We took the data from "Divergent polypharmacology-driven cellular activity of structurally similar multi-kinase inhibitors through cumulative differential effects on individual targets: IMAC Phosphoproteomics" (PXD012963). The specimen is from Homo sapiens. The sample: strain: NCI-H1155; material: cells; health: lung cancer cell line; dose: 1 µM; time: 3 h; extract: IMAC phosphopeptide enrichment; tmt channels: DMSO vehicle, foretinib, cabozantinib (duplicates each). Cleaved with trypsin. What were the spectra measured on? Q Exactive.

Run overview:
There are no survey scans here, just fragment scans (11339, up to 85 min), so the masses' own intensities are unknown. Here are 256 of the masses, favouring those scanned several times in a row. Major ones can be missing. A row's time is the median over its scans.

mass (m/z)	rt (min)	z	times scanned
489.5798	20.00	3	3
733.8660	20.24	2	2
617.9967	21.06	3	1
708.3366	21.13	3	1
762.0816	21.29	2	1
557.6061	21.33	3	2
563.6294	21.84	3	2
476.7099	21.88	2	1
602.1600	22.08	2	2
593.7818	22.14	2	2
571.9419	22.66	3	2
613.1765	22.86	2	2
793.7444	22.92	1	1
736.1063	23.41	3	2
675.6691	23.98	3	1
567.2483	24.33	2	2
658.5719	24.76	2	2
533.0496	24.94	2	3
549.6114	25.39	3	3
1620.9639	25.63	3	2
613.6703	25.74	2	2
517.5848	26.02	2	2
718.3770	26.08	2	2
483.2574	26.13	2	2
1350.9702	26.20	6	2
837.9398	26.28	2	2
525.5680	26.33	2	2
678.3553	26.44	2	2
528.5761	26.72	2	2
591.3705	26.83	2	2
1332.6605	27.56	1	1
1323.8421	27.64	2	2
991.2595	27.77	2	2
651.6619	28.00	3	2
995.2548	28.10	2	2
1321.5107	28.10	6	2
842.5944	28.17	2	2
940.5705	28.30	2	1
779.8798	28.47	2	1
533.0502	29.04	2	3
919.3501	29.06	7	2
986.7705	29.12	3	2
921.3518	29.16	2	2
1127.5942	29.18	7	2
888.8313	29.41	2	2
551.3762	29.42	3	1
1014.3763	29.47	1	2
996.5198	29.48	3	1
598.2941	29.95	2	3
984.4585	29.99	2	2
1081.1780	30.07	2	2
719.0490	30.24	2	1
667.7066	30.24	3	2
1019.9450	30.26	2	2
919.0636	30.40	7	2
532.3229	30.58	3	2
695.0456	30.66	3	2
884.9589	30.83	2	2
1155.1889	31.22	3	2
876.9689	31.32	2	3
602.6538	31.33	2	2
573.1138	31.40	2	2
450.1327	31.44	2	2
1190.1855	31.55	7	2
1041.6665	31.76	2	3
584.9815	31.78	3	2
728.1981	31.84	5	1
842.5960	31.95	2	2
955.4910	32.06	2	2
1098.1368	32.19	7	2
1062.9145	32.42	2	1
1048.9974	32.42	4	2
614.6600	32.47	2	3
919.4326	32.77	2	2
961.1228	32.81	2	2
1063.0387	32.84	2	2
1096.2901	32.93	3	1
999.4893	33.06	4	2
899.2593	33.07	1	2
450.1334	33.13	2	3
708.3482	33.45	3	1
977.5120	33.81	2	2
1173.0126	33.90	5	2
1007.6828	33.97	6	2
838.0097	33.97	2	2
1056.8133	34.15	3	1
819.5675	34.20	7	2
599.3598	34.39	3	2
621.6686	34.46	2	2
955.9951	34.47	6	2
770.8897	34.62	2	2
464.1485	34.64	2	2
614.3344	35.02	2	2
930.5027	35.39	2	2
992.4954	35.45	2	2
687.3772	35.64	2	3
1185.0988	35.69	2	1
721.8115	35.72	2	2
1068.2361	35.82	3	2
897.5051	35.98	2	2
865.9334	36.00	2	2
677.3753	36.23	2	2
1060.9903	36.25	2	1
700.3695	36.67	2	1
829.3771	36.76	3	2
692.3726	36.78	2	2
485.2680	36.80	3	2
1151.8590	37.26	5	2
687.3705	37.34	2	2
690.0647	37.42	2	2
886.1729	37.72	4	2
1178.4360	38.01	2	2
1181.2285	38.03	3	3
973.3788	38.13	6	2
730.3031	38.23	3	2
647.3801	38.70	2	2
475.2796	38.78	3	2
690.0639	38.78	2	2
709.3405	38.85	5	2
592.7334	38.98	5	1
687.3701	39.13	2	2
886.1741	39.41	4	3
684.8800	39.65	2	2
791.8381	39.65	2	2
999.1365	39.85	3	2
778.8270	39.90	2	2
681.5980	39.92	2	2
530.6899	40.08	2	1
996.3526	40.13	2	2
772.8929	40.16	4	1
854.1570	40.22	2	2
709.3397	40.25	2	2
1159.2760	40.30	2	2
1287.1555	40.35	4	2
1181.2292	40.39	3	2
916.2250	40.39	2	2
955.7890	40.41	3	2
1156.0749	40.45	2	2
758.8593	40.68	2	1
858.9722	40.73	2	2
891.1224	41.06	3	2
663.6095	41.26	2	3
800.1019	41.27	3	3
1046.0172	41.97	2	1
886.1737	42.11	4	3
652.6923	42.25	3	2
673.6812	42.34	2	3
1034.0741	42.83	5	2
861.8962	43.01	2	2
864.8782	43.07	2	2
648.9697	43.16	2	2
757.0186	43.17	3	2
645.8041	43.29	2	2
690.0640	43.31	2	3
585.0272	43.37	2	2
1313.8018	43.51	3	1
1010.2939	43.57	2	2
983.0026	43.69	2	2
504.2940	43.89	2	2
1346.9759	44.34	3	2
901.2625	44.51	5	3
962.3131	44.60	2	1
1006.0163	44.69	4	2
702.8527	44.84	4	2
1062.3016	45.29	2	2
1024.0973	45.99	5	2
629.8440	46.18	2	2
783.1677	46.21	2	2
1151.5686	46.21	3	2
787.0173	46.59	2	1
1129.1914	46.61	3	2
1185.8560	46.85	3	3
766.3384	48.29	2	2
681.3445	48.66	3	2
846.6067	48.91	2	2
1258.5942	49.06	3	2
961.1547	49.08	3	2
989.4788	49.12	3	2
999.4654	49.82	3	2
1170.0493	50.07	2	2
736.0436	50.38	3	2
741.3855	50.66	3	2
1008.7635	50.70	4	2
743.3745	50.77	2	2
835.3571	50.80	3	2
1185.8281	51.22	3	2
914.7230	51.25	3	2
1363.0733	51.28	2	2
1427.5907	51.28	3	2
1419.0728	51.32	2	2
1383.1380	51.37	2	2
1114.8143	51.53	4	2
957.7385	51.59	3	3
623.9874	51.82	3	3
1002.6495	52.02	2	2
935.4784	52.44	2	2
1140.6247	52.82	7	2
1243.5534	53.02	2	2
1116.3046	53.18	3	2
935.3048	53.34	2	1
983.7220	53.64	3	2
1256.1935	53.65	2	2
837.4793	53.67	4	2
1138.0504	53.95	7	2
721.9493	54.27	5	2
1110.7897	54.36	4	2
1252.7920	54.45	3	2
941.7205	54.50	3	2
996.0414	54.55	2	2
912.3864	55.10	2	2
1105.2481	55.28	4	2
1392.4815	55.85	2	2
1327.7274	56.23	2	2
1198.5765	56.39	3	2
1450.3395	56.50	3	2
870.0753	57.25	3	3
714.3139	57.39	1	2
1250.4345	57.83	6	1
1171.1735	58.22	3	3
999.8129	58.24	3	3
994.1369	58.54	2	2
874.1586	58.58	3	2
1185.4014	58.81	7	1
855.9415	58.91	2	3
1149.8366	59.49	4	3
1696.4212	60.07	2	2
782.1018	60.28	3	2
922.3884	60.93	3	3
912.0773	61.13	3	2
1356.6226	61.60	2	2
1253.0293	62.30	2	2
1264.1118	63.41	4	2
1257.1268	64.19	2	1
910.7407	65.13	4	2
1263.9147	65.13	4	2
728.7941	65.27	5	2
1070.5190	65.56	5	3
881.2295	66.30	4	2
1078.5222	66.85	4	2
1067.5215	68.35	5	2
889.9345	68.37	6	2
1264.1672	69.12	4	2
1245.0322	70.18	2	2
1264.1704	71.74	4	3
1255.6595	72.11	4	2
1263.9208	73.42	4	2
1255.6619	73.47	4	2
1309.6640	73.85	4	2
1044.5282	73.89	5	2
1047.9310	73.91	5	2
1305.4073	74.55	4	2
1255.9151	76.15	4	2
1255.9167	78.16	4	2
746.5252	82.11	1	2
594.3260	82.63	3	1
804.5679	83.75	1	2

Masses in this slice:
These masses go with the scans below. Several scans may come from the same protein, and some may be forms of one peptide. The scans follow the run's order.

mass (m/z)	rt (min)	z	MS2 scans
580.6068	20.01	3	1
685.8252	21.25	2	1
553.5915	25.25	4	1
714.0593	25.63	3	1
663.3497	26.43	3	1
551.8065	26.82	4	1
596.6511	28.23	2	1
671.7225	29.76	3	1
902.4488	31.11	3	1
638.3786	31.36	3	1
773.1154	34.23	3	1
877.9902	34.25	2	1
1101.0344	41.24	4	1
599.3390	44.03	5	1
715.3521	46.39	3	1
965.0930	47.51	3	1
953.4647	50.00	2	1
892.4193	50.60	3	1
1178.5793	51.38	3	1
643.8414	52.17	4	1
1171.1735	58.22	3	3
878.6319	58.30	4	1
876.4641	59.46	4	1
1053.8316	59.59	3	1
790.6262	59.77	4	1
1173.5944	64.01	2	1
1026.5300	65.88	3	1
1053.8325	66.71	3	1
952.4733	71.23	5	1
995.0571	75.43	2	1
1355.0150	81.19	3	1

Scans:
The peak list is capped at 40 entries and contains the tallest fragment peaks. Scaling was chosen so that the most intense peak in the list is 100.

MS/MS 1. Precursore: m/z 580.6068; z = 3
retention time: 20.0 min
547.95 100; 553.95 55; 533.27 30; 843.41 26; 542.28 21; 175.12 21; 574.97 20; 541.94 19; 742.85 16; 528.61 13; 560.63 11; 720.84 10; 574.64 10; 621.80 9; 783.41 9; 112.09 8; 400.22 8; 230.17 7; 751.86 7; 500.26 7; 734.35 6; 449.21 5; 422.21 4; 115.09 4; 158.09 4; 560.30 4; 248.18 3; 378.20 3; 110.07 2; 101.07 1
Fragment annotation: 101.07 -> Imm-Q, 112.09 -> Imm-R-NH3, 158.09 -> y1-NH3, 175.12 -> y1, 230.17 -> cleaved tag, 400.22 -> b5-H3PO4 2+, 422.21 -> y9 2+, 449.21 -> b5 2+, 500.26 -> y10 2+, 547.95 -> prec-H3PO4 3+, 621.80 -> y12 2+, 843.41 -> y9
Rank 1: [TMT6plex]-TS[Phospho]NERPGSGQGQGR, moderate, 70% or [TMT6plex]-T[Phospho]SNERPGSGQGQGR, very weak, 15%
These differ only in where the modification sits.
From: Smad nuclear-interacting protein 1 (SNIP1, Q8TAD8)

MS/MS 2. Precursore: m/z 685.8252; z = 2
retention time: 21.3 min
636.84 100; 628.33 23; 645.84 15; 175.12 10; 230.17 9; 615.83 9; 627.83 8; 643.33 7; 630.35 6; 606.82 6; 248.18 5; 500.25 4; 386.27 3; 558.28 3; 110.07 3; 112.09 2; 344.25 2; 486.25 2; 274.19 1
Fragment annotation: 110.07 -> Imm-H, 112.09 -> Imm-R-NH3, 175.12 -> y1, 230.17 -> cleaved tag, 274.19 -> y2, 386.27 -> b1, 500.25 -> b6-H3PO4 2+, 630.35 -> b3, 636.84 -> prec-H3PO4 2+, 643.33 -> y5-H3PO4
Rank 1: [TMT6plex]-REDS[Phospho]YHVR, very strong, 98%
From: Dual specificity protein kinase CLK2 (CLK2, P49760)

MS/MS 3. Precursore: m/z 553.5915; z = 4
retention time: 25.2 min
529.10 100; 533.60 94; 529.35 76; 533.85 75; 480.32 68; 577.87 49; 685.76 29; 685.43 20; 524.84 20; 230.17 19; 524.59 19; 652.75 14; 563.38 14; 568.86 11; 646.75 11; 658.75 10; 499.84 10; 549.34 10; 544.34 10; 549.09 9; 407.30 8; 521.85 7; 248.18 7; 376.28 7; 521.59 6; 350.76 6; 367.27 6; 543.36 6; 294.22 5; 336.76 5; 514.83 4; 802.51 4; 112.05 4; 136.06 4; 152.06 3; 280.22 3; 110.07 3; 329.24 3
Fragment annotation: 230.17 -> cleaved tag, 294.22 -> b1 2+, 350.76 -> b2 2+, 367.27 -> y2 2+, 376.28 -> y1, 407.30 -> b3 2+, 480.32 -> y4 2+, 499.84 -> b5 2+, 514.83 -> y5-H3PO4 2+, 529.10 -> prec-H3PO4 4+, 529.35 -> prec-H3PO4 4+ iso1, 543.36 -> b6 2+, 549.09 -> prec-H2O 4+, 549.34 -> prec-H2O 4+ iso1, 577.87 -> b7-H3PO4 2+
Rank 1: [TMT6plex]-K[TMT6plex]ILGQSS[Phospho]PEK[TMT6plex]K[TMT6plex], very strong, 98%
From: AT-rich interactive domain-containing protein 4A (ARID4A, P29374)

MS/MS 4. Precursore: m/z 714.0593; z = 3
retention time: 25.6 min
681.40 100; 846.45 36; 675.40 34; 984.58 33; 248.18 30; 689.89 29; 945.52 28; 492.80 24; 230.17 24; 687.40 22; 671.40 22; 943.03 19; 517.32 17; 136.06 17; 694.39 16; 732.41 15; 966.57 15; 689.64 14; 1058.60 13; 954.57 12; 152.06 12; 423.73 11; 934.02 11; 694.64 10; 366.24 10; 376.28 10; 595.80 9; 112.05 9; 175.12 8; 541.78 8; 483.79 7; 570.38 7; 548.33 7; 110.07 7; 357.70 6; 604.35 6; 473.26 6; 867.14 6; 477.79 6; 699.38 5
Fragment annotation: 175.12 -> y1, 230.17 -> cleaved tag, 366.24 -> y4 2+, 492.80 -> y7-H3PO4 2+, 517.32 -> b3, 541.78 -> y7 2+, 604.35 -> b4, 681.40 -> prec-H3PO4 3+, 732.41 -> b5, 846.45 -> b6, 945.52 -> b7, 984.58 -> y7-H3PO4, 1058.60 -> b8
Rank 1: [TMT6plex]-TSVSQNVIPS[Phospho]SAQK[TMT6plex]R, weak, 50% or [TMT6plex]-TSVSQNVIPSS[Phospho]AQK[TMT6plex]R, weak, 50%
These differ only in where the modification sits.
From: Centromere protein C (CENPC, Q03188)

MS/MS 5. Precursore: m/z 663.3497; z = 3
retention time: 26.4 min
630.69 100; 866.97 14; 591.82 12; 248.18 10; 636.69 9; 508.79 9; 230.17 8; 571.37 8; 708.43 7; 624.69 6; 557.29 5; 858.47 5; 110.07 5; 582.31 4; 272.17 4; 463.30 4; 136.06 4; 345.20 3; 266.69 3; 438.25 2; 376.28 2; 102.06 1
Fragment annotation: 102.06 -> Imm-E, 110.07 -> Imm-H, 230.17 -> cleaved tag, 266.69 -> y2 2+, 345.20 -> b1, 508.79 -> y6 2+, 571.37 -> b3, 591.82 -> y8-H3PO4 2+, 630.69 -> prec-H3PO4 3+, 708.43 -> b4, 858.47 -> b11-H3PO4 2+
Rank 1: [TMT6plex]-DLLHPS[Phospho]PEEEK[TMT6plex]R, very strong, 99%
From: Small ribosomal subunit protein eS27 (RPS27, P42677)

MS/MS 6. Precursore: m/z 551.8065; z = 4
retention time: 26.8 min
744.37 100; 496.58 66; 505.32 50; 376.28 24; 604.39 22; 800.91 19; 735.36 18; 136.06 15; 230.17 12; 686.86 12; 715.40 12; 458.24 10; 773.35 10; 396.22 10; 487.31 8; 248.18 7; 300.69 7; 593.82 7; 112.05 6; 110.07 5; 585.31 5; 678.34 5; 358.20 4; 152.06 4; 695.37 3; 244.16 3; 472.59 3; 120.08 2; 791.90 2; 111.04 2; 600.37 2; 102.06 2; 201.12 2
Fragment annotation: 102.06 -> Imm-E, 230.17 -> cleaved tag, 244.16 -> y2-H2O 2+, 300.69 -> b3 2+, 358.20 -> b4 2+, 376.28 -> y1, 396.22 -> b8 3+, 458.24 -> b10 3+, 487.31 -> y2-H2O, 496.58 -> b11 3+, 505.32 -> y2, 585.31 -> b8-NH3 2+, 593.82 -> b8 2+, 600.37 -> b3, 604.39 -> y3, 678.34 -> b10-NH3 2+, 686.86 -> b10 2+, 715.40 -> b4, 735.36 -> b11-H2O 2+, 744.37 -> b11 2+, 791.90 -> b12-H2O 2+, 800.91 -> b12 2+
Rank 1: [TMT6plex]-RVDDTRVDADDIVEK[TMT6plex], very strong, 99%
From: EEIG family member 2 (EEIG2, Q5T8I3)

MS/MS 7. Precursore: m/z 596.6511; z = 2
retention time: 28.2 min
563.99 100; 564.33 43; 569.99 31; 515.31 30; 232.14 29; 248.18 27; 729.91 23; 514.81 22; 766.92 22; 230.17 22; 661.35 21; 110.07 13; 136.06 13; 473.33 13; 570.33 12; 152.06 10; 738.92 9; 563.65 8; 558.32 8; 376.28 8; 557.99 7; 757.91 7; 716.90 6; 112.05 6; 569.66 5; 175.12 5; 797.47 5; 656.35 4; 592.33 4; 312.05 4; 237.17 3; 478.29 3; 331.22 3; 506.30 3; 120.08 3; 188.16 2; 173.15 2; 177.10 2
Fragment annotation: no assignments
Rank 1: no peptide assigned

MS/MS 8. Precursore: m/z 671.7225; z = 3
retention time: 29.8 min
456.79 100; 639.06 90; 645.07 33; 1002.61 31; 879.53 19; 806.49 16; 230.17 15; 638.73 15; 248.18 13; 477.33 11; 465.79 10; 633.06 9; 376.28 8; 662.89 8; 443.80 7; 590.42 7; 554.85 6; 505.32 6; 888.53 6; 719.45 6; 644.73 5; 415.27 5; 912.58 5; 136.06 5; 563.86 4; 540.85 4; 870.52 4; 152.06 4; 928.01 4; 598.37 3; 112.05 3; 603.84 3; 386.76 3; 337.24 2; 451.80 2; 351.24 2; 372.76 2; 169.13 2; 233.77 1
Fragment annotation: 230.17 -> cleaved tag, 351.24 -> b2 2+, 376.28 -> y1, 386.76 -> b3 2+, 415.27 -> b4 2+, 456.79 -> b5-H3PO4 2+, 477.33 -> y2, 505.32 -> b6-H3PO4 2+, 554.85 -> b7-H3PO4 2+, 598.37 -> b8-H3PO4 2+, 603.84 -> b7 2+, 638.73 -> prec-H3PO4 3+, 639.06 -> prec-H3PO4 3+ iso1, 662.89 -> b9-H3PO4 2+, 719.45 -> y4, 806.49 -> y5, 888.53 -> y6-NH3, 912.58 -> b5-H3PO4, 1002.61 -> y7
Rank 1: [TMT6plex]-NK[TMT6plex]AGT[Phospho]PVSELTK[TMT6plex] as its M+1 isotope, very strong, 99%
From: NEDD4-binding protein 1 (N4BP1, O75113)

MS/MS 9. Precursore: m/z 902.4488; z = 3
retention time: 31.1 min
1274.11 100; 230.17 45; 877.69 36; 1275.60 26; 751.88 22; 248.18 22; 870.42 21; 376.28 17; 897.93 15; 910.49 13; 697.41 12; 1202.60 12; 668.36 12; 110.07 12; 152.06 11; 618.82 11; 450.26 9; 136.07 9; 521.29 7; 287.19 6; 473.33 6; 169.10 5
Fragment annotation: 110.07 -> Imm-H, 230.17 -> cleaved tag, 287.19 -> b1, 376.28 -> y1, 450.26 -> b2, 521.29 -> b3, 618.82 -> y8 2+, 668.36 -> b4, 697.41 -> y4, 751.88 -> y10 2+, 870.42 -> b12 2+, 897.93 -> y12 2+, 910.49 -> b6, 1202.60 -> b8
Rank 1: [TMT6plex]-GYAFIEYEHERDMHSAYK[TMT6plex] as its M+1 isotope, very strong, 99%
From: U1 small nuclear ribonucleoprotein 70 kDa (SNRNP70, P08621)

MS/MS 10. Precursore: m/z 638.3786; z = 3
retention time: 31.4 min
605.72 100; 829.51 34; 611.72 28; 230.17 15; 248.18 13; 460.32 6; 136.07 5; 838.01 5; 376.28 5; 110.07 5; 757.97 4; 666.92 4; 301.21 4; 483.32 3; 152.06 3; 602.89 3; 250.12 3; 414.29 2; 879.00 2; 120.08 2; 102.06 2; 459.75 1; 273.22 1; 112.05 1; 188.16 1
Fragment annotation: 102.06 -> Imm-E, 230.17 -> cleaved tag, 273.22 -> a1, 301.21 -> b1, 376.28 -> y1, 414.29 -> b2, 460.32 -> y4 2+, 483.32 -> b3-H3PO4, 602.89 -> y7 2+, 605.72 -> prec-H3PO4 3+, 666.92 -> y8 2+, 757.97 -> y10-H3PO4 2+
Rank 1: [TMT6plex]-ALS[Phospho]QGVESVK[TMT6plex]K[TMT6plex], very strong, 99%
From: Mitochondrial import inner membrane translocase subunit TIM44 (TIMM44, O43615)

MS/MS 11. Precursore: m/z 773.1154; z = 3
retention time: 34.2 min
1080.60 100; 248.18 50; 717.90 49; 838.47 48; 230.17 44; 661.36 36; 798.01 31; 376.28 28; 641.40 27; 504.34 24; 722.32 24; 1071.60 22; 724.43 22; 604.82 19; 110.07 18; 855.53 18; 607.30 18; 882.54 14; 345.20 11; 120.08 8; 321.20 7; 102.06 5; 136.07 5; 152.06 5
Fragment annotation: 102.06 -> Imm-E, 110.07 -> Imm-H, 120.08 -> Imm-F, 230.17 -> cleaved tag, 321.20 -> y3 2+, 345.20 -> b1, 376.28 -> y1, 504.34 -> y2, 604.82 -> b6 2+, 607.30 -> b3, 641.40 -> y3, 661.36 -> b7 2+, 717.90 -> b8 2+, 722.32 -> b4, 798.01 -> y9 2+, 838.47 -> b10 2+, 855.53 -> y10 2+, 882.54 -> y5
Rank 1: [TMT6plex]-DFDDEK[TMT6plex]ILIQHQK[TMT6plex] as its M+1 isotope, very strong, 99%
From: BUB3-interacting and GLEBS motif-containing protein ZNF207 (ZNF207, O43670)

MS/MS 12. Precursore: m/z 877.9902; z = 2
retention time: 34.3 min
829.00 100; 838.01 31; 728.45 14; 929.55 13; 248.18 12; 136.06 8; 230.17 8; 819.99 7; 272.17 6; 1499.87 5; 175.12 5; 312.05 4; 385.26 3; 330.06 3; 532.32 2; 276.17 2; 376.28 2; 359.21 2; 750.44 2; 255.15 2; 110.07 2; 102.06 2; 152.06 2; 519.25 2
Fragment annotation: 102.06 -> Imm-E, 175.12 -> y1, 230.17 -> cleaved tag, 255.15 -> y2-NH3, 272.17 -> y2, 359.21 -> b1, 385.26 -> y3, 532.32 -> y4, 728.45 -> y6, 829.00 -> prec-H3PO4 2+, 929.55 -> b5-H3PO4
Rank 1: [TMT6plex]-ESK[TMT6plex]GS[Phospho]PVFLPR, strong, 90% or [TMT6plex]-ES[Phospho]K[TMT6plex]GSPVFLPR, very weak, 5%
These differ only in where the modification sits.
From: Cyclin-dependent kinase 12 (CDK12, Q9NYV4)

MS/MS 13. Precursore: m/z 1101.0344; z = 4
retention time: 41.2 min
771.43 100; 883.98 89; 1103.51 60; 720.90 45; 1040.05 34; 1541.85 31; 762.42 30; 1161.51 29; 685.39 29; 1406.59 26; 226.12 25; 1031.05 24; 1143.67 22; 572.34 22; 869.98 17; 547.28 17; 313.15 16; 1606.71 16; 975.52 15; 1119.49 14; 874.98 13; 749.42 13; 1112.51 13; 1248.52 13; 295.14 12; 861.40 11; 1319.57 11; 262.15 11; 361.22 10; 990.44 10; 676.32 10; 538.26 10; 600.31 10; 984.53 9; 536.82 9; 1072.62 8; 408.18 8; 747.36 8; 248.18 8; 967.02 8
Fragment annotation: 226.12 -> internal PQ, 262.15 -> y2, 295.14 -> internal QPS-H2O, 313.15 -> internal QPS, 361.22 -> y3, 536.82 -> b5 2+, 538.26 -> internal PQPSQ, 547.28 -> y5, 572.34 -> b6 2+, 676.32 -> y6, 685.39 -> b8 2+, 720.90 -> b9 2+, 747.36 -> y7, 762.42 -> b10-H2O 2+, 771.43 -> b10 2+, 861.40 -> y8, 874.98 -> b12-H2O 2+, 883.98 -> b12 2+, 967.02 -> b14-H2O 2+, 990.44 -> y9, 1031.05 -> b15-H2O 2+, 1040.05 -> b15 2+, 1112.51 -> y22-H3PO4 2+, 1119.49 -> y10, 1143.67 -> b6, 1161.51 -> y22 2+, 1248.52 -> y11, 1319.57 -> y12, 1406.59 -> y13, 1541.85 -> b10, 1606.71 -> y15
Rank 1: [TMT6plex]-NK[TMT6plex]IEEAPEATPQPSQPGPSS[Phospho]PISLSAEEENAEGEVSR as its M+1 isotope, moderate, 70% or [TMT6plex]-NK[TMT6plex]IEEAPEATPQPSQPGPS[Phospho]SPISLSAEEENAEGEVSR as its M+1 isotope, very weak, 20%
These differ only in where the modification sits.
From: SWI/SNF-related matrix-associated actin-dependent regulator of chromatin subfamily A containing DEAD/H box 1 (SMARCAD1, Q9H4L7)

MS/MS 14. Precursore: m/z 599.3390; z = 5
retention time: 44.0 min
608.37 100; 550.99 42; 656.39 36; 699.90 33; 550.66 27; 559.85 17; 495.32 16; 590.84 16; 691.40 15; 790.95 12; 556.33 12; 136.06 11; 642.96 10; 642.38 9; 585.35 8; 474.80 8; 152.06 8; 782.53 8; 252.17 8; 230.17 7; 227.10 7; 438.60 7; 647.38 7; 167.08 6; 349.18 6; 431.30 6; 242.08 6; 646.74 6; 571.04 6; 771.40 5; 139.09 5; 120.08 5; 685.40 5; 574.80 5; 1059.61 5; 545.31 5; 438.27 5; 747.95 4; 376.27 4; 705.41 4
Fragment annotation: 120.08 -> Imm-F, 227.10 -> internal PE, 230.17 -> cleaved tag, 376.27 -> y1, 431.30 -> y3 2+, 438.27 -> y7 3+, 438.60 -> y7 3+ iso1, 474.80 -> b4 2+, 495.32 -> y4 2+, 556.33 -> b5 2+, 559.85 -> y5 2+, 590.84 -> b6-H2O 2+, 608.37 -> y6 2+, 647.38 -> b7-H2O 2+, 656.39 -> b7 2+, 691.40 -> y8-H3PO4 2+, 699.90 -> b8 2+, 747.95 -> y9-H3PO4 2+, 790.95 -> b10-H3PO4 2+
Rank 1: [TMT6plex]-FVDK[TMT6plex]YSISLS[Phospho]PPEQQK[TMT6plex]K[TMT6plex] as its M+2 isotope, strong, 95%
From: Arf-GAP with coiled-coil, ANK repeat and PH domain-containing protein 2 (ACAP2, Q15057)

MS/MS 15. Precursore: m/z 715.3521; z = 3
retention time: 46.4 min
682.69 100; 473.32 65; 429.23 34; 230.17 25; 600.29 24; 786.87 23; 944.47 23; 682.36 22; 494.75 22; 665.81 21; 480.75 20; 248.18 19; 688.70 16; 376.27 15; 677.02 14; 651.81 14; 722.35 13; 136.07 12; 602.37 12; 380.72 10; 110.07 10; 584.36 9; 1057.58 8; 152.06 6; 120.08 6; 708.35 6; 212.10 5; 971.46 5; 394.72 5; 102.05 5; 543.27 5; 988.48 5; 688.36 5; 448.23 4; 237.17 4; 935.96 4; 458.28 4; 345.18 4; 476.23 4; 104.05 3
Fragment annotation: 102.05 -> Imm-E, 104.05 -> Imm-M, 212.10 -> internal PN, 230.17 -> cleaved tag, 237.17 -> y2 2+, 345.18 -> b4 2+, 376.27 -> y1, 394.72 -> b5 2+, 429.23 -> b6-H3PO4 2+, 448.23 -> a2, 473.32 -> y2, 476.23 -> b2, 494.75 -> b7-H3PO4 2+, 543.27 -> b8-H3PO4 2+, 584.36 -> y3-H2O, 600.29 -> b9-H3PO4 2+, 602.37 -> y3, 665.81 -> b10-H3PO4 2+, 682.36 -> prec-H3PO4 3+, 682.69 -> prec-H3PO4 3+ iso1, 722.35 -> b11-H3PO4 2+, 786.87 -> b12-H3PO4 2+, 988.48 -> b7-H3PO4, 1057.58 -> y7
Rank 1: [TMT6plex]-MDRGVS[Phospho]MPNMLEPK[TMT6plex] as its M+1 isotope, very strong, 99%
From: Actin-binding LIM protein 1 (ABLIM1, O14639)

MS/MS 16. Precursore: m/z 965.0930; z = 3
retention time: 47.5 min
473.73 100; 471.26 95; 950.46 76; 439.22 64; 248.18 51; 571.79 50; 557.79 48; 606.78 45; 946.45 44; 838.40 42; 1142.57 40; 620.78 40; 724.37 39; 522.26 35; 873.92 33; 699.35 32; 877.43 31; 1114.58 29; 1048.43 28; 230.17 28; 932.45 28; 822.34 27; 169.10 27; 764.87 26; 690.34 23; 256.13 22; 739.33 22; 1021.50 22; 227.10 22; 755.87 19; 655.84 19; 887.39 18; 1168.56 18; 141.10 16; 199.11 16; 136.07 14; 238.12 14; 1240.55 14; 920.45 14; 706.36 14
Fragment annotation: 141.10 -> internal PA-CO, 169.10 -> internal PA, 199.11 -> internal PE-CO, 227.10 -> internal PE, 230.17 -> cleaved tag, 238.12 -> internal PAS-H2O, 256.13 -> internal PAS, 439.22 -> b6 2+, 471.26 -> y5, 473.73 -> b7-H3PO4 2+, 522.26 -> b8-H3PO4 2+, 571.79 -> b9-H3PO4 2+, 620.78 -> b9 2+, 655.84 -> b11-H3PO4 2+, 699.35 -> b12-H3PO4 2+, 724.37 -> y8-H3PO4, 739.33 -> b12-H2O 2+, 764.87 -> b13-H3PO4 2+, 822.34 -> y8, 838.40 -> b14-H3PO4 2+, 873.92 -> b15-H3PO4 2+, 877.43 -> b6, 887.39 -> b14 2+, 946.45 -> b7-H3PO4, 950.46 -> y10-H3PO4, 1021.50 -> y11-H3PO4, 1048.43 -> y10, 1142.57 -> b9-H3PO4, 1168.56 -> y12-H3PO4, 1240.55 -> b9
Rank 1: [TMT6plex]-SRSAMDS[Phospho]PVPASMFAPEPSS[Phospho]PGAAR as its M+1 isotope, moderate, 80% or [TMT6plex]-SRSAMDS[Phospho]PVPASMFAPEPS[Phospho]SPGAAR as its M+1 isotope, very weak, 10%
These differ only in where the modification sits.
From: GTP-binding protein 1 (GTPBP1, O00178)

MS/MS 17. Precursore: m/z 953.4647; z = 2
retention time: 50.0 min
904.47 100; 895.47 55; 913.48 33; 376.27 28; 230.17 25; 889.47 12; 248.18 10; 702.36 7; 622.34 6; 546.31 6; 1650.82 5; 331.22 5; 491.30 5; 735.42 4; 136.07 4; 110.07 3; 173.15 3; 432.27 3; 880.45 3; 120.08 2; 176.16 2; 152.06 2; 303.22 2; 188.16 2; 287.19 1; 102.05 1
Fragment annotation: 102.05 -> Imm-E, 230.17 -> cleaved tag, 303.22 -> a1, 331.22 -> b1, 376.27 -> y1, 432.27 -> b2, 491.30 -> y2, 546.31 -> b3, 622.34 -> y3, 702.36 -> b5-H3PO4, 735.42 -> y4, 904.47 -> prec-H3PO4 2+
Rank 1: [TMT6plex]-TTNSS[Phospho]LEEIMDK[TMT6plex], weak, 55% or [TMT6plex]-TTNS[Phospho]SLEEIMDK[TMT6plex], weak, 45%
These differ only in where the modification sits.
From: Intermembrane lipid transfer protein VPS13C (VPS13C, Q709C8)

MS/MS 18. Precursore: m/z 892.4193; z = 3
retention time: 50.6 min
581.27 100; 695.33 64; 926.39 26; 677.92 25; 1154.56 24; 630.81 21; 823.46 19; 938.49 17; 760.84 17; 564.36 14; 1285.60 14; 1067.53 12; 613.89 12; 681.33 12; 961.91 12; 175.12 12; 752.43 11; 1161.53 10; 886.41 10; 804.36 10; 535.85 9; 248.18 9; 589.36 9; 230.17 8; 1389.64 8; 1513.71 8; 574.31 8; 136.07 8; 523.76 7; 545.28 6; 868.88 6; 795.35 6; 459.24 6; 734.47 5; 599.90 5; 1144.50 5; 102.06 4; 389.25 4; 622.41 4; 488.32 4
Fragment annotation: 102.06 -> Imm-E, 175.12 -> y1, 230.17 -> cleaved tag, 389.25 -> y3, 488.32 -> y4, 589.36 -> y5, 752.43 -> y6, 823.46 -> y7, 886.41 -> prec-H2O 3+, 938.49 -> y8, 1067.53 -> y9, 1144.50 -> b7-H2O, 1154.56 -> y10, 1285.60 -> y11, 1513.71 -> y13
Rank 1: [+229.1629]-IRC[+58.0055]EEEDVEMSEDAYTVLTR, strong, 90%
From: RuvB-like 2 (RUVBL2, Q9Y230)

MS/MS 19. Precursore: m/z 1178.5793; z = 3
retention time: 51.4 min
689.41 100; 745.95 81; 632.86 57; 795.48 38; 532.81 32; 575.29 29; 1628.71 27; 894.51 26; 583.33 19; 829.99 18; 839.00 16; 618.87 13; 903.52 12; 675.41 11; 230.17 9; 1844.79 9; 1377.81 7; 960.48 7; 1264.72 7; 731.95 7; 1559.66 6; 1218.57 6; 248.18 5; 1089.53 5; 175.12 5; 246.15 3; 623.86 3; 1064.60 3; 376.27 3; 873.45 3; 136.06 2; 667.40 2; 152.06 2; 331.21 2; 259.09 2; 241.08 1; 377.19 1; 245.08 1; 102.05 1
Fragment annotation: 102.05 -> Imm-E, 175.12 -> y1, 230.17 -> cleaved tag, 241.08 -> internal EE-H2O, 245.08 -> internal ED, 246.15 -> y2, 259.09 -> internal EE, 331.21 -> b1, 377.19 -> y3, 532.81 -> b5 2+, 575.29 -> y5, 583.33 -> b6 2+, 623.86 -> b7-H2O 2+, 632.86 -> b7 2+, 689.41 -> b8 2+, 745.95 -> b9 2+, 795.48 -> b10 2+, 829.99 -> b11-H2O 2+, 839.00 -> b11 2+, 873.45 -> y8, 894.51 -> b12-H2O 2+, 903.52 -> b12 2+, 960.48 -> y9, 1064.60 -> b5, 1089.53 -> y10, 1218.57 -> y11, 1264.72 -> b7, 1377.81 -> b8, 1628.71 -> y15-H3PO4, 1844.79 -> y17-H3PO4
Rank 1: [TMT6plex]-TFNK[TMT6plex]DTVIIVSEPS[Phospho]EDEESQGLPTMAR as its M+2 isotope, strong, 95%
From: SWI/SNF-related matrix-associated actin-dependent regulator of chromatin subfamily A containing DEAD/H box 1 (SMARCAD1, Q9H4L7)

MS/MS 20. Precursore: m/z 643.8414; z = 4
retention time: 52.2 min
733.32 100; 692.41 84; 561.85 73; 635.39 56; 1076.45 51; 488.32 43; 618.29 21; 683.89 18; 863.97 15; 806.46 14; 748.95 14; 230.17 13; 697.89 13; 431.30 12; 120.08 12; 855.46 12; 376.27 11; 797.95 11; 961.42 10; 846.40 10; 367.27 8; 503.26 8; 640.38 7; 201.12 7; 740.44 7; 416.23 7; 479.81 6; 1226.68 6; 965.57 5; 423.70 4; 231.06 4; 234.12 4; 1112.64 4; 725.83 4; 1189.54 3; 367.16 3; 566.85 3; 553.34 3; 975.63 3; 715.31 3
Fragment annotation: 120.08 -> Imm-F, 230.17 -> cleaved tag, 231.06 -> internal DD, 367.27 -> y2 2+, 376.27 -> y1, 416.23 -> b2, 431.30 -> y3 2+, 479.81 -> y4-NH3 2+, 488.32 -> y4 2+, 503.26 -> b3, 553.34 -> y5-NH3 2+, 561.85 -> y5 2+, 618.29 -> b4, 635.39 -> y6 2+, 683.89 -> y7-NH3 2+, 692.41 -> y7 2+, 715.31 -> b5-H2O, 733.32 -> b5, 740.44 -> y8-NH3 2+, 748.95 -> y8 2+, 797.95 -> y9-NH3 2+, 806.46 -> y9 2+, 846.40 -> b6, 855.46 -> y10-NH3 2+, 863.97 -> y10 2+, 961.42 -> b7, 975.63 -> y4, 1076.45 -> b8, 1189.54 -> b9
Rank 1: [TMT6plex]-DASDDLDDLNFFNQK[TMT6plex]K[TMT6plex], very strong, 99%
From: Eukaryotic translation initiation factor 2 subunit 2 (EIF2S2, P20042)

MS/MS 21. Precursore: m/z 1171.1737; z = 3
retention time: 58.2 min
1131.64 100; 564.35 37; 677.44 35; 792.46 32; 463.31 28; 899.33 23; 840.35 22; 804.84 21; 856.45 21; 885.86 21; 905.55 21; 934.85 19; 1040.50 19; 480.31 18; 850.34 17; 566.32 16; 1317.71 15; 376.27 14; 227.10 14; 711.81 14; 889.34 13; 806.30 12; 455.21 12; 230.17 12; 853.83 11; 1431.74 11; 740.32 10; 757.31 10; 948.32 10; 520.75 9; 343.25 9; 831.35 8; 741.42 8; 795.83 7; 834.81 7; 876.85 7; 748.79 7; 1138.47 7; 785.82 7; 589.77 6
Fragment annotation: 227.10 -> internal EP, 230.17 -> cleaved tag, 343.25 -> b1, 376.27 -> y1, 455.21 -> internal PELD, 463.31 -> y2, 480.31 -> b2, 520.75 -> b8-H3PO4 2+, 564.35 -> y3, 566.32 -> y8 2+, 677.44 -> y4, 741.42 -> b5, 792.46 -> y5, 856.45 -> b6, 905.55 -> y6, 1040.50 -> b8-H3PO4, 1131.64 -> y8, 1138.47 -> b8, 1317.71 -> y10, 1431.74 -> y11
Rank 1: [+229.1629]-LHGGFDS[+79.9663]DC[+58.0055]S[+79.9663]EDGEALNGEPELDLTSK[+229.1629], strong, 90%
From: GTP-binding protein 1 (GTPBP1, O00178)

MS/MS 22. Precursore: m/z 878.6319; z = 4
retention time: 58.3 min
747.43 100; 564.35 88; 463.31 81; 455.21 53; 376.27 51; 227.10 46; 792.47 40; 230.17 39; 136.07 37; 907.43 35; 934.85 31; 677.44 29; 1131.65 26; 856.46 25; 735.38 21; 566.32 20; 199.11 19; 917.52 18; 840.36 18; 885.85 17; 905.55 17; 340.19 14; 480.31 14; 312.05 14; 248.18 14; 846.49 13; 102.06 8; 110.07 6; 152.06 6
Same neutral mass as scan 21, in a different charge state and at about the same time. Shared peaks include scan 21's y1, y2, y3, y4, y5, y6, y8 and y8 2+.
Fragment annotation: 102.06 -> Imm-E, 110.07 -> Imm-H, 199.11 -> internal EP-CO, 227.10 -> internal EP, 230.17 -> cleaved tag, 340.19 -> internal PEL, 376.27 -> y1, 455.21 -> internal PELD, 463.31 -> y2, 480.31 -> b2, 564.35 -> y3, 566.32 -> y8 2+, 677.44 -> y4, 792.47 -> y5, 856.46 -> b6, 905.55 -> y6, 1131.65 -> y8
Rank 1: [+229.1629]-LHGGFDS[+79.9663]DC[+58.0055]S[+79.9663]EDGEALNGEPELDLTSK[+229.1629], strong, 90%
From: GTP-binding protein 1 (GTPBP1, O00178)

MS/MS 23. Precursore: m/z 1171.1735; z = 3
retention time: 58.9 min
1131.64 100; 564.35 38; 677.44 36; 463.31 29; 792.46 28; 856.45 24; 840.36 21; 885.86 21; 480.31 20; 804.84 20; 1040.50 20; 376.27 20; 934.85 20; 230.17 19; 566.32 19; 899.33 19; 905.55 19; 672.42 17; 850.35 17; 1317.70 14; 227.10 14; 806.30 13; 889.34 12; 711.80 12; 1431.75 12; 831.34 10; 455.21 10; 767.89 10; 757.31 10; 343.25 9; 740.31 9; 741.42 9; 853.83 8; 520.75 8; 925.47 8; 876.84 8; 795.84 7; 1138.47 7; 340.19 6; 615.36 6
Same neutral mass as scan 22, in a different charge state. Shared peaks include scan 22's y1, y2, y3, y4, y5, y6, y8 and y8 2+.
Fragment annotation: 227.10 -> internal EP, 230.17 -> cleaved tag, 340.19 -> internal PEL, 343.25 -> b1, 376.27 -> y1, 455.21 -> internal PELD, 463.31 -> y2, 480.31 -> b2, 520.75 -> b8-H3PO4 2+, 564.35 -> y3, 566.32 -> y8 2+, 677.44 -> y4, 741.42 -> b5, 792.46 -> y5, 856.45 -> b6, 905.55 -> y6, 925.47 -> b7-H3PO4, 1040.50 -> b8-H3PO4, 1131.64 -> y8, 1138.47 -> b8, 1317.70 -> y10, 1431.75 -> y11
Rank 1: [+229.1629]-LHGGFDS[+79.9663]DC[+58.0055]S[+79.9663]EDGEALNGEPELDLTSK[+229.1629], strong, 90%
From: GTP-binding protein 1 (GTPBP1, O00178)

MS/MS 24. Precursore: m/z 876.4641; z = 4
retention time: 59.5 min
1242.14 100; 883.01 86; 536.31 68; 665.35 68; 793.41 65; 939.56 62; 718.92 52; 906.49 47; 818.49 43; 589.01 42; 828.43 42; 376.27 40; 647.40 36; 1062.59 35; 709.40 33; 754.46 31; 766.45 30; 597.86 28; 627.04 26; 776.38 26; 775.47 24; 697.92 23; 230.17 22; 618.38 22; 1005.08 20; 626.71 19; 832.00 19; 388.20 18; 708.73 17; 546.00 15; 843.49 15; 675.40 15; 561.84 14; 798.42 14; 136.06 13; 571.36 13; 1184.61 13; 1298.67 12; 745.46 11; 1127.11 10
Fragment annotation: 230.17 -> cleaved tag, 376.27 -> y1, 546.00 -> b10 3+, 571.36 -> b3, 589.01 -> b11 3+, 597.86 -> b6 2+, 626.71 -> b12 3+, 627.04 -> b12 3+ iso1, 647.40 -> b7 2+, 697.92 -> b8 2+, 708.73 -> b14 3+, 745.46 -> b9-H2O 2+, 754.46 -> b9 2+, 776.38 -> y4-H2O, 818.49 -> b10 2+, 828.43 -> b17 3+, 883.01 -> b11 2+, 939.56 -> b12 2+, 1005.08 -> b13 2+, 1062.59 -> b14 2+, 1127.11 -> b15 2+, 1184.61 -> b16 2+, 1242.14 -> b17 2+, 1298.67 -> b18 2+
Rank 1: [+229.1629]-LLDK[+229.1629]EHVTLQELMDEDDILQEC[+58.0055]K[+229.1629], strong, 85%
From: Serine/threonine-protein phosphatase 6 regulatory subunit 2 (PPP6R2, O75170)

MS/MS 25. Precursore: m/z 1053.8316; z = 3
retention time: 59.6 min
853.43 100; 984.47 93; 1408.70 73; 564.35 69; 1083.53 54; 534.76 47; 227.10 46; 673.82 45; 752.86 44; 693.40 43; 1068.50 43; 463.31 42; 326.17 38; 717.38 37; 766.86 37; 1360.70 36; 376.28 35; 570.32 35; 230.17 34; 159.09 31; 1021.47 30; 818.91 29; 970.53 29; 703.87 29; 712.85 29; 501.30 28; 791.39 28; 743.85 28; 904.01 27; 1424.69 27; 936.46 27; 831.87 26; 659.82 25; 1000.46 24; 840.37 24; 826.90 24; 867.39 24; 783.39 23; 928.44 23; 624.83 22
Fragment annotation: 159.09 -> Imm-W, 227.10 -> internal PE, 230.17 -> cleaved tag, 326.17 -> internal PEV, 376.28 -> y1, 463.31 -> y2, 501.30 -> b2, 534.76 -> b7-H2O 2+, 564.35 -> y3, 570.32 -> b3-H3PO4, 624.83 -> b9-H3PO4 2+, 673.82 -> b9 2+, 693.40 -> y4, 766.86 -> b10 2+, 791.39 -> b11-H3PO4 2+, 826.90 -> b12-H3PO4 2+, 840.37 -> b11 2+, 928.44 -> b5, 1068.50 -> b7-H2O
Rank 1: [+229.1629]-RDS[+79.9663]FIGTPYWM[+15.9949]APEVVMC[+58.0055]ETSK[+229.1629], very weak, 35% or [+229.1629]-RDS[+79.9663]FIGTPYWMAPEVVM[+15.9949]C[+58.0055]ETSK[+229.1629], very weak, 30% or [+229.1629]-RDSFIGT[+79.9663]PYWM[+15.9949]APEVVMC[+58.0055]ETSK[+229.1629], very weak, 25%
These differ only in where the modification sits.
From: STE20-like serine/threonine-protein kinase (SLK, Q9H2G2)

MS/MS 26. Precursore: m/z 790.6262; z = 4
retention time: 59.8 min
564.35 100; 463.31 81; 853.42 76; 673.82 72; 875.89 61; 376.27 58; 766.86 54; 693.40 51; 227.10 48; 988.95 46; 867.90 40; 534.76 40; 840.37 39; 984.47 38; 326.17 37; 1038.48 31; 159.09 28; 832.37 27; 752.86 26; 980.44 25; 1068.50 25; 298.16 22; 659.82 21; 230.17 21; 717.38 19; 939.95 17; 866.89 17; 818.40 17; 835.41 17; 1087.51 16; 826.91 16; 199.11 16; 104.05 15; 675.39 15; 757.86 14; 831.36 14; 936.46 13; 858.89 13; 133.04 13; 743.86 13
Fragment annotation: 104.05 -> Imm-M, 159.09 -> Imm-W, 199.11 -> internal PE-CO, 227.10 -> internal PE, 230.17 -> cleaved tag, 326.17 -> internal PEV, 376.27 -> y1, 463.31 -> y2, 534.76 -> b7-H2O 2+, 564.35 -> y3, 673.82 -> b9 2+, 675.39 -> y4-H2O, 693.40 -> y4, 757.86 -> b10-H2O 2+, 766.86 -> b10 2+, 826.91 -> b12-H3PO4 2+, 831.36 -> b11-H2O 2+, 840.37 -> b11 2+, 866.89 -> b12-H2O 2+, 875.89 -> b12 2+, 939.95 -> b14-H3PO4 2+, 988.95 -> b14 2+, 1038.48 -> b15 2+, 1068.50 -> b7-H2O
Rank 1: [+229.1629]-RDSFIGT[+79.9663]PYWM[+15.9949]APEVVMC[+58.0055]ETSK[+229.1629], weak, 60% or [+229.1629]-RDSFIGTPY[+79.9663]WM[+15.9949]APEVVMC[+58.0055]ETSK[+229.1629], very weak, 20% or [+229.1629]-RDS[+79.9663]FIGTPYWM[+15.9949]APEVVMC[+58.0055]ETSK[+229.1629], very weak, 10%
These differ only in where the modification sits.
From: STE20-like serine/threonine-protein kinase (SLK, Q9H2G2)

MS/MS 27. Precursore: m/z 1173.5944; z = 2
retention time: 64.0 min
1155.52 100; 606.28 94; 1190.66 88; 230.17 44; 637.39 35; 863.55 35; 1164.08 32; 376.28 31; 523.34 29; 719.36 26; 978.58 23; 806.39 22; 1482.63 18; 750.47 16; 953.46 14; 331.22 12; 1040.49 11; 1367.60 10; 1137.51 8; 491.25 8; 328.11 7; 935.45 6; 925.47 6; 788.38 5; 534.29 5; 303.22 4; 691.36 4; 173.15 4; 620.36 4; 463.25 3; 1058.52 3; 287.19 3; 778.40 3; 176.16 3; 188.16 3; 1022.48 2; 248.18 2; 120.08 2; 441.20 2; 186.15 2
Fragment annotation: 120.08 -> Imm-F, 230.17 -> cleaved tag, 303.22 -> a1, 328.11 -> internal DPD, 331.22 -> b1, 376.28 -> y1, 441.20 -> internal PDDL, 523.34 -> y2, 620.36 -> y3-NH3, 637.39 -> y3, 750.47 -> y4, 863.55 -> y5, 978.58 -> y6, 1190.66 -> y8
Rank 1: [+229.1629]-TC[+58.0055]DISFSDPDDLLNFK[+229.1629], strong, 90%
From: NEDD8-conjugating enzyme Ubc12 (UBE2M, P61081)

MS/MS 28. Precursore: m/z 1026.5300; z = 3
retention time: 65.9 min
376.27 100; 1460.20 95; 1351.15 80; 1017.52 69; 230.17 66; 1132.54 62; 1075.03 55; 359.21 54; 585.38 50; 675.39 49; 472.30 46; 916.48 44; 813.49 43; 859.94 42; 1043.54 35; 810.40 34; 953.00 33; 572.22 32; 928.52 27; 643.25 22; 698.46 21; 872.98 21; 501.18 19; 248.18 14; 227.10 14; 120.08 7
Fragment annotation: 120.08 -> Imm-F, 230.17 -> cleaved tag, 359.21 -> b1, 376.27 -> y1, 472.30 -> b2, 585.38 -> b3, 675.39 -> y4, 698.46 -> b4, 813.49 -> b5, 872.98 -> y12 2+, 928.52 -> b6, 1043.54 -> b7
Rank 1: [+229.1629]-EIILDDDEC[+58.0055]PLQIFREWPSDK[+229.1629], strong, 90%
From: Afadin (AFDN, P55196)

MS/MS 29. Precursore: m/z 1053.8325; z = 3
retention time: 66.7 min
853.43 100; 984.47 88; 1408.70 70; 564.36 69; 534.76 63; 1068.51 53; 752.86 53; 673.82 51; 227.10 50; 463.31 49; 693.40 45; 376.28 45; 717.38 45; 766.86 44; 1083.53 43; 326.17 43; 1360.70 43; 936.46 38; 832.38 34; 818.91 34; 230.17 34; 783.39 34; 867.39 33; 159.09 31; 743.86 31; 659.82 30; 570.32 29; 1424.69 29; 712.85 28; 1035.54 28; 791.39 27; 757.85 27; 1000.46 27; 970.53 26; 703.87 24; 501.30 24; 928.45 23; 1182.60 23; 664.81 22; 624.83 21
Fragment annotation: 159.09 -> Imm-W, 227.10 -> internal PE, 230.17 -> cleaved tag, 326.17 -> internal PEV, 376.28 -> y1, 463.31 -> y2, 501.30 -> b2, 534.76 -> b7-H2O 2+, 564.36 -> y3, 570.32 -> b3-H3PO4, 624.83 -> b9-H3PO4 2+, 664.81 -> y9 2+, 673.82 -> b9 2+, 693.40 -> y4, 757.85 -> b10-H2O 2+, 766.86 -> b10 2+, 783.39 -> b11-H3PO4 2+, 818.91 -> b12-H3PO4 2+, 832.38 -> b11 2+, 928.45 -> b5, 1068.51 -> b7-H2O
Rank 1: [+229.1629]-RDS[+79.9663]FIGTPYWMAPEVVM[+15.9949]C[+58.0055]ETSK[+229.1629], moderate, 65% or [+229.1629]-RDSFIGT[+79.9663]PYWMAPEVVM[+15.9949]C[+58.0055]ETSK[+229.1629], very weak, 20%
These differ only in where the modification sits.
From: STE20-like serine/threonine-protein kinase (SLK, Q9H2G2)

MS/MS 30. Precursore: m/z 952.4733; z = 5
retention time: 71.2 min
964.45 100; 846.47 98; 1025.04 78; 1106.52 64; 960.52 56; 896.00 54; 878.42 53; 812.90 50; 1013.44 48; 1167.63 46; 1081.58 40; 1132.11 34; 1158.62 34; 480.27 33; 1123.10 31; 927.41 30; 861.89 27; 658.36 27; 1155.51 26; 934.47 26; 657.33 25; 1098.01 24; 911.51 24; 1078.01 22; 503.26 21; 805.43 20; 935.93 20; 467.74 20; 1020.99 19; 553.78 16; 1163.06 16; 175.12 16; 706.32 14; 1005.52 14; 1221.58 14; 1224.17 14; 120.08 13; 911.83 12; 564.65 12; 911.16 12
Fragment annotation: 120.08 -> Imm-F, 175.12 -> y1, 480.27 -> y4, 658.36 -> b4, 805.43 -> b5, 846.47 -> b11 2+, 896.00 -> b12 2+, 934.47 -> b6, 960.52 -> b13 2+, 1005.52 -> b7, 1025.04 -> b14 2+, 1081.58 -> b15 2+, 1123.10 -> b16-H2O 2+, 1132.11 -> b16 2+, 1158.62 -> b17-H2O 2+, 1167.63 -> b17 2+, 1221.58 -> b9, 1224.17 -> b18 2+
Rank 1: [+229.1629]-ALEDFEATDLK[+229.1629]VEELTALGNLGDMPVDFC[+58.0055]TTRVS[+79.9663]PAHR as its M+1 isotope, moderate, 75% or [+229.1629]-ALEDFEATDLK[+229.1629]VEELTALGNLGDMPVDFC[+58.0055]TT[+79.9663]RVSPAHR as its M+1 isotope, very weak, 5% or [+229.1629]-ALEDFEATDLK[+229.1629]VEELTALGNLGDMPVDFC[+58.0055]T[+79.9663]TRVSPAHR as its M+1 isotope, very weak, 5%
These differ only in where the modification sits.
From: Zinc finger protein 318 (ZNF318, Q5VUA4)

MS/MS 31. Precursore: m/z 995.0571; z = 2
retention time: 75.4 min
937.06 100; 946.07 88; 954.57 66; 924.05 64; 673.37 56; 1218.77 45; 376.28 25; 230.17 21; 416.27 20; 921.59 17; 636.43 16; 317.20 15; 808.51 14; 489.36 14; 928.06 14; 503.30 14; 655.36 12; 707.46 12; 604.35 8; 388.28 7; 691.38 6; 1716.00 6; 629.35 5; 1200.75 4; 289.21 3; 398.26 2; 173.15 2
Fragment annotation: 230.17 -> cleaved tag, 289.21 -> a1, 317.20 -> b1, 376.28 -> y1, 388.28 -> a2, 398.26 -> b2-H2O, 416.27 -> b2, 489.36 -> y2, 503.30 -> b3, 604.35 -> b4, 636.43 -> y3, 673.37 -> b5-H3PO4, 707.46 -> y4, 808.51 -> y5, 921.59 -> y6, 946.07 -> prec-H3PO4 2+, 1200.75 -> y9-H2O, 1218.77 -> y9
Rank 1: [TMT6plex]-SVSTS[Phospho]PSILTAFLK[TMT6plex], strong, 90% or [TMT6plex]-SVSTSPS[Phospho]ILTAFLK[TMT6plex], very weak, 10%
These differ only in where the modification sits.
From: G protein-regulated inducer of neurite outgrowth 3 (GPRIN3, Q6ZVF9)

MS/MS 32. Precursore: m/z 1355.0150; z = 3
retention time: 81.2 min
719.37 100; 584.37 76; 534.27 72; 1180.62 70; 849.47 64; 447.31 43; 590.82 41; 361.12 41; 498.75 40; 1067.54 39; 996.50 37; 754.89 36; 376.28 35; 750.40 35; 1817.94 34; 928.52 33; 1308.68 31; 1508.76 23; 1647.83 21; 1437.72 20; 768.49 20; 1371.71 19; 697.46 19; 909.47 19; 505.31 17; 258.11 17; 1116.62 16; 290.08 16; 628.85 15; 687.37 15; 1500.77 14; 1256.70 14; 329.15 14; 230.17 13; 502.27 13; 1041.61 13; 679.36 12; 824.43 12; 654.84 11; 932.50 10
Fragment annotation: 230.17 -> cleaved tag, 258.11 -> internal QE, 329.15 -> internal QEA, 376.28 -> y1, 447.31 -> y2, 584.37 -> y3, 679.36 -> b4, 697.46 -> y4, 750.40 -> b5, 768.49 -> y5, 849.47 -> b6, 932.50 -> b7-CH4SO, 996.50 -> b7, 1067.54 -> b8, 1116.62 -> b9-CH4SO, 1180.62 -> b9, 1308.68 -> b10, 1437.72 -> b11, 1508.76 -> b12
Rank 1: [+229.1629]-FQSSAVM[+15.9949]ALQEAC[+58.0055]EAYLVGLFEDTNLC[+58.0055]AIHAK[+229.1629], strong, 90%
From: Histone H3.1 (H3C1, P68431)

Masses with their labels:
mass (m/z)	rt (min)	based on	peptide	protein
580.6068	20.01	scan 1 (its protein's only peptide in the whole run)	[TMT6plex]-TS[Phospho]NERPGSGQGQGR (site uncertain)	SNIP1 (rests on one peptide)
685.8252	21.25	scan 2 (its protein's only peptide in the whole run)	[TMT6plex]-REDS[Phospho]YHVR	CLK2 (rests on one peptide)
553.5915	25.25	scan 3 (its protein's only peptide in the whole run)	[TMT6plex]-K[TMT6plex]ILGQSS[Phospho]PEK[TMT6plex]K[TMT6plex]	ARID4A (rests on one peptide)
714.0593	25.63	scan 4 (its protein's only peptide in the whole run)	[TMT6plex]-TSVSQNVIPS[Phospho]SAQK[TMT6plex]R (site uncertain)	CENPC (rests on one peptide)
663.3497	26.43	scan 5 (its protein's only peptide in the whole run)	[TMT6plex]-DLLHPS[Phospho]PEEEK[TMT6plex]R	RPS27 (rests on one peptide)
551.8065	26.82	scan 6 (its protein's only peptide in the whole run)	[TMT6plex]-RVDDTRVDADDIVEK[TMT6plex]	EEIG2 (rests on one peptide)
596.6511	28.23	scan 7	unknown	-
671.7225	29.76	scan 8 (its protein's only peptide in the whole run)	[TMT6plex]-NK[TMT6plex]AGT[Phospho]PVSELTK[TMT6plex] as its M+1 isotope	N4BP1 (rests on one peptide)
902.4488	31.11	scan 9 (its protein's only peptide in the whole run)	[TMT6plex]-GYAFIEYEHERDMHSAYK[TMT6plex] as its M+1 isotope	SNRNP70 (rests on one peptide)
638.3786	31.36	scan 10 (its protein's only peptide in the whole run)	[TMT6plex]-ALS[Phospho]QGVESVK[TMT6plex]K[TMT6plex]	TIMM44 (rests on one peptide)
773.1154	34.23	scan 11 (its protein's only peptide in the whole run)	[TMT6plex]-DFDDEK[TMT6plex]ILIQHQK[TMT6plex] as its M+1 isotope	ZNF207 (rests on one peptide)
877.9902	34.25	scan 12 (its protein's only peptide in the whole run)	[TMT6plex]-ESK[TMT6plex]GS[Phospho]PVFLPR (site uncertain)	CDK12 (rests on one peptide)
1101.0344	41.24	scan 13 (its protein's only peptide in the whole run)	[TMT6plex]-NK[TMT6plex]IEEAPEATPQPSQPGPSS[Phospho]PISLSAEEENAEGEVSR as its M+1 isotope (site uncertain)	SMARCAD1 (rests on one peptide)
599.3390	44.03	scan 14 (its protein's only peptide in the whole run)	[TMT6plex]-FVDK[TMT6plex]YSISLS[Phospho]PPEQQK[TMT6plex]K[TMT6plex] as its M+2 isotope	ACAP2 (rests on one peptide)
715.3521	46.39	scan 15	[TMT6plex]-MDRGVS[Phospho]MPNMLEPK[TMT6plex] as its M+1 isotope	ABLIM1
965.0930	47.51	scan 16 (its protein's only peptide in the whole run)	[TMT6plex]-SRSAMDS[Phospho]PVPASMFAPEPSS[Phospho]PGAAR as its M+1 isotope (site uncertain)	GTPBP1 (rests on one peptide)
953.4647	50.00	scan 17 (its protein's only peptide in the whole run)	[TMT6plex]-TTNSS[Phospho]LEEIMDK[TMT6plex] (site uncertain)	VPS13C (rests on one peptide)
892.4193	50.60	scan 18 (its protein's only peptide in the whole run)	[+229.1629]-IRC[+58.0055]EEEDVEMSEDAYTVLTR	RUVBL2 (rests on one peptide)
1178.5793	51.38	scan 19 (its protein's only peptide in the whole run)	[TMT6plex]-TFNK[TMT6plex]DTVIIVSEPS[Phospho]EDEESQGLPTMAR as its M+2 isotope	SMARCAD1 (rests on one peptide)
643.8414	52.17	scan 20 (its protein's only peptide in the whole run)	[TMT6plex]-DASDDLDDLNFFNQK[TMT6plex]K[TMT6plex]	EIF2S2 (rests on one peptide)
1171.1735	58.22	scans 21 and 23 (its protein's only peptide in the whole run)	[+229.1629]-LHGGFDS[+79.9663]DC[+58.0055]S[+79.9663]EDGEALNGEPELDLTSK[+229.1629]	GTPBP1 (rests on one peptide)
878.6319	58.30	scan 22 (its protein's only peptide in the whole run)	[+229.1629]-LHGGFDS[+79.9663]DC[+58.0055]S[+79.9663]EDGEALNGEPELDLTSK[+229.1629]	GTPBP1 (rests on one peptide)
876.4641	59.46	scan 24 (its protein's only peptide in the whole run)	[+229.1629]-LLDK[+229.1629]EHVTLQELMDEDDILQEC[+58.0055]K[+229.1629]	PPP6R2 (rests on one peptide)
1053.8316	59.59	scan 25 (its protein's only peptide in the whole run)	[+229.1629]-RDS[+79.9663]FIGTPYWM[+15.9949]APEVVMC[+58.0055]ETSK[+229.1629] (site uncertain)	SLK (rests on one peptide)
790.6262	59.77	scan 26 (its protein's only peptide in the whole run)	[+229.1629]-RDSFIGT[+79.9663]PYWM[+15.9949]APEVVMC[+58.0055]ETSK[+229.1629] (site uncertain)	SLK (rests on one peptide)
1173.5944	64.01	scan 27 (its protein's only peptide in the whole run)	[+229.1629]-TC[+58.0055]DISFSDPDDLLNFK[+229.1629]	UBE2M (rests on one peptide)
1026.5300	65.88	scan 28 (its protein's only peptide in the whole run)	[+229.1629]-EIILDDDEC[+58.0055]PLQIFREWPSDK[+229.1629]	AFDN (rests on one peptide)
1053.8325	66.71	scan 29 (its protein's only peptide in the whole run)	[+229.1629]-RDS[+79.9663]FIGTPYWMAPEVVM[+15.9949]C[+58.0055]ETSK[+229.1629] (site uncertain)	SLK (rests on one peptide)
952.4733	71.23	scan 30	[+229.1629]-ALEDFEATDLK[+229.1629]VEELTALGNLGDMPVDFC[+58.0055]TTRVS[+79.9663]PAHR as its M+1 isotope (site uncertain)	ZNF318
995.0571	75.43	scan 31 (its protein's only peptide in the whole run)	[TMT6plex]-SVSTS[Phospho]PSILTAFLK[TMT6plex] (site uncertain)	GPRIN3 (rests on one peptide)
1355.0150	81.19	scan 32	[+229.1629]-FQSSAVM[+15.9949]ALQEAC[+58.0055]EAYLVGLFEDTNLC[+58.0055]AIHAK[+229.1629]	H3C1

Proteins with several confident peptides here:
- Scans 13 and 19: 2 peptides of SWI/SNF-related matrix-associated actin-dependent regulator of chromatin subfamily A containing DEAD/H box 1 (SMARCAD1, Q9H4L7). These scans cover residues 15-51 and 114-140 of its 1026 residues.
- Scans 16, 21, 22 and 23: 2 peptides of GTP-binding protein 1 (GTPBP1, O00178). These scans cover residues 6-30 and 38-64 of its 669 residues.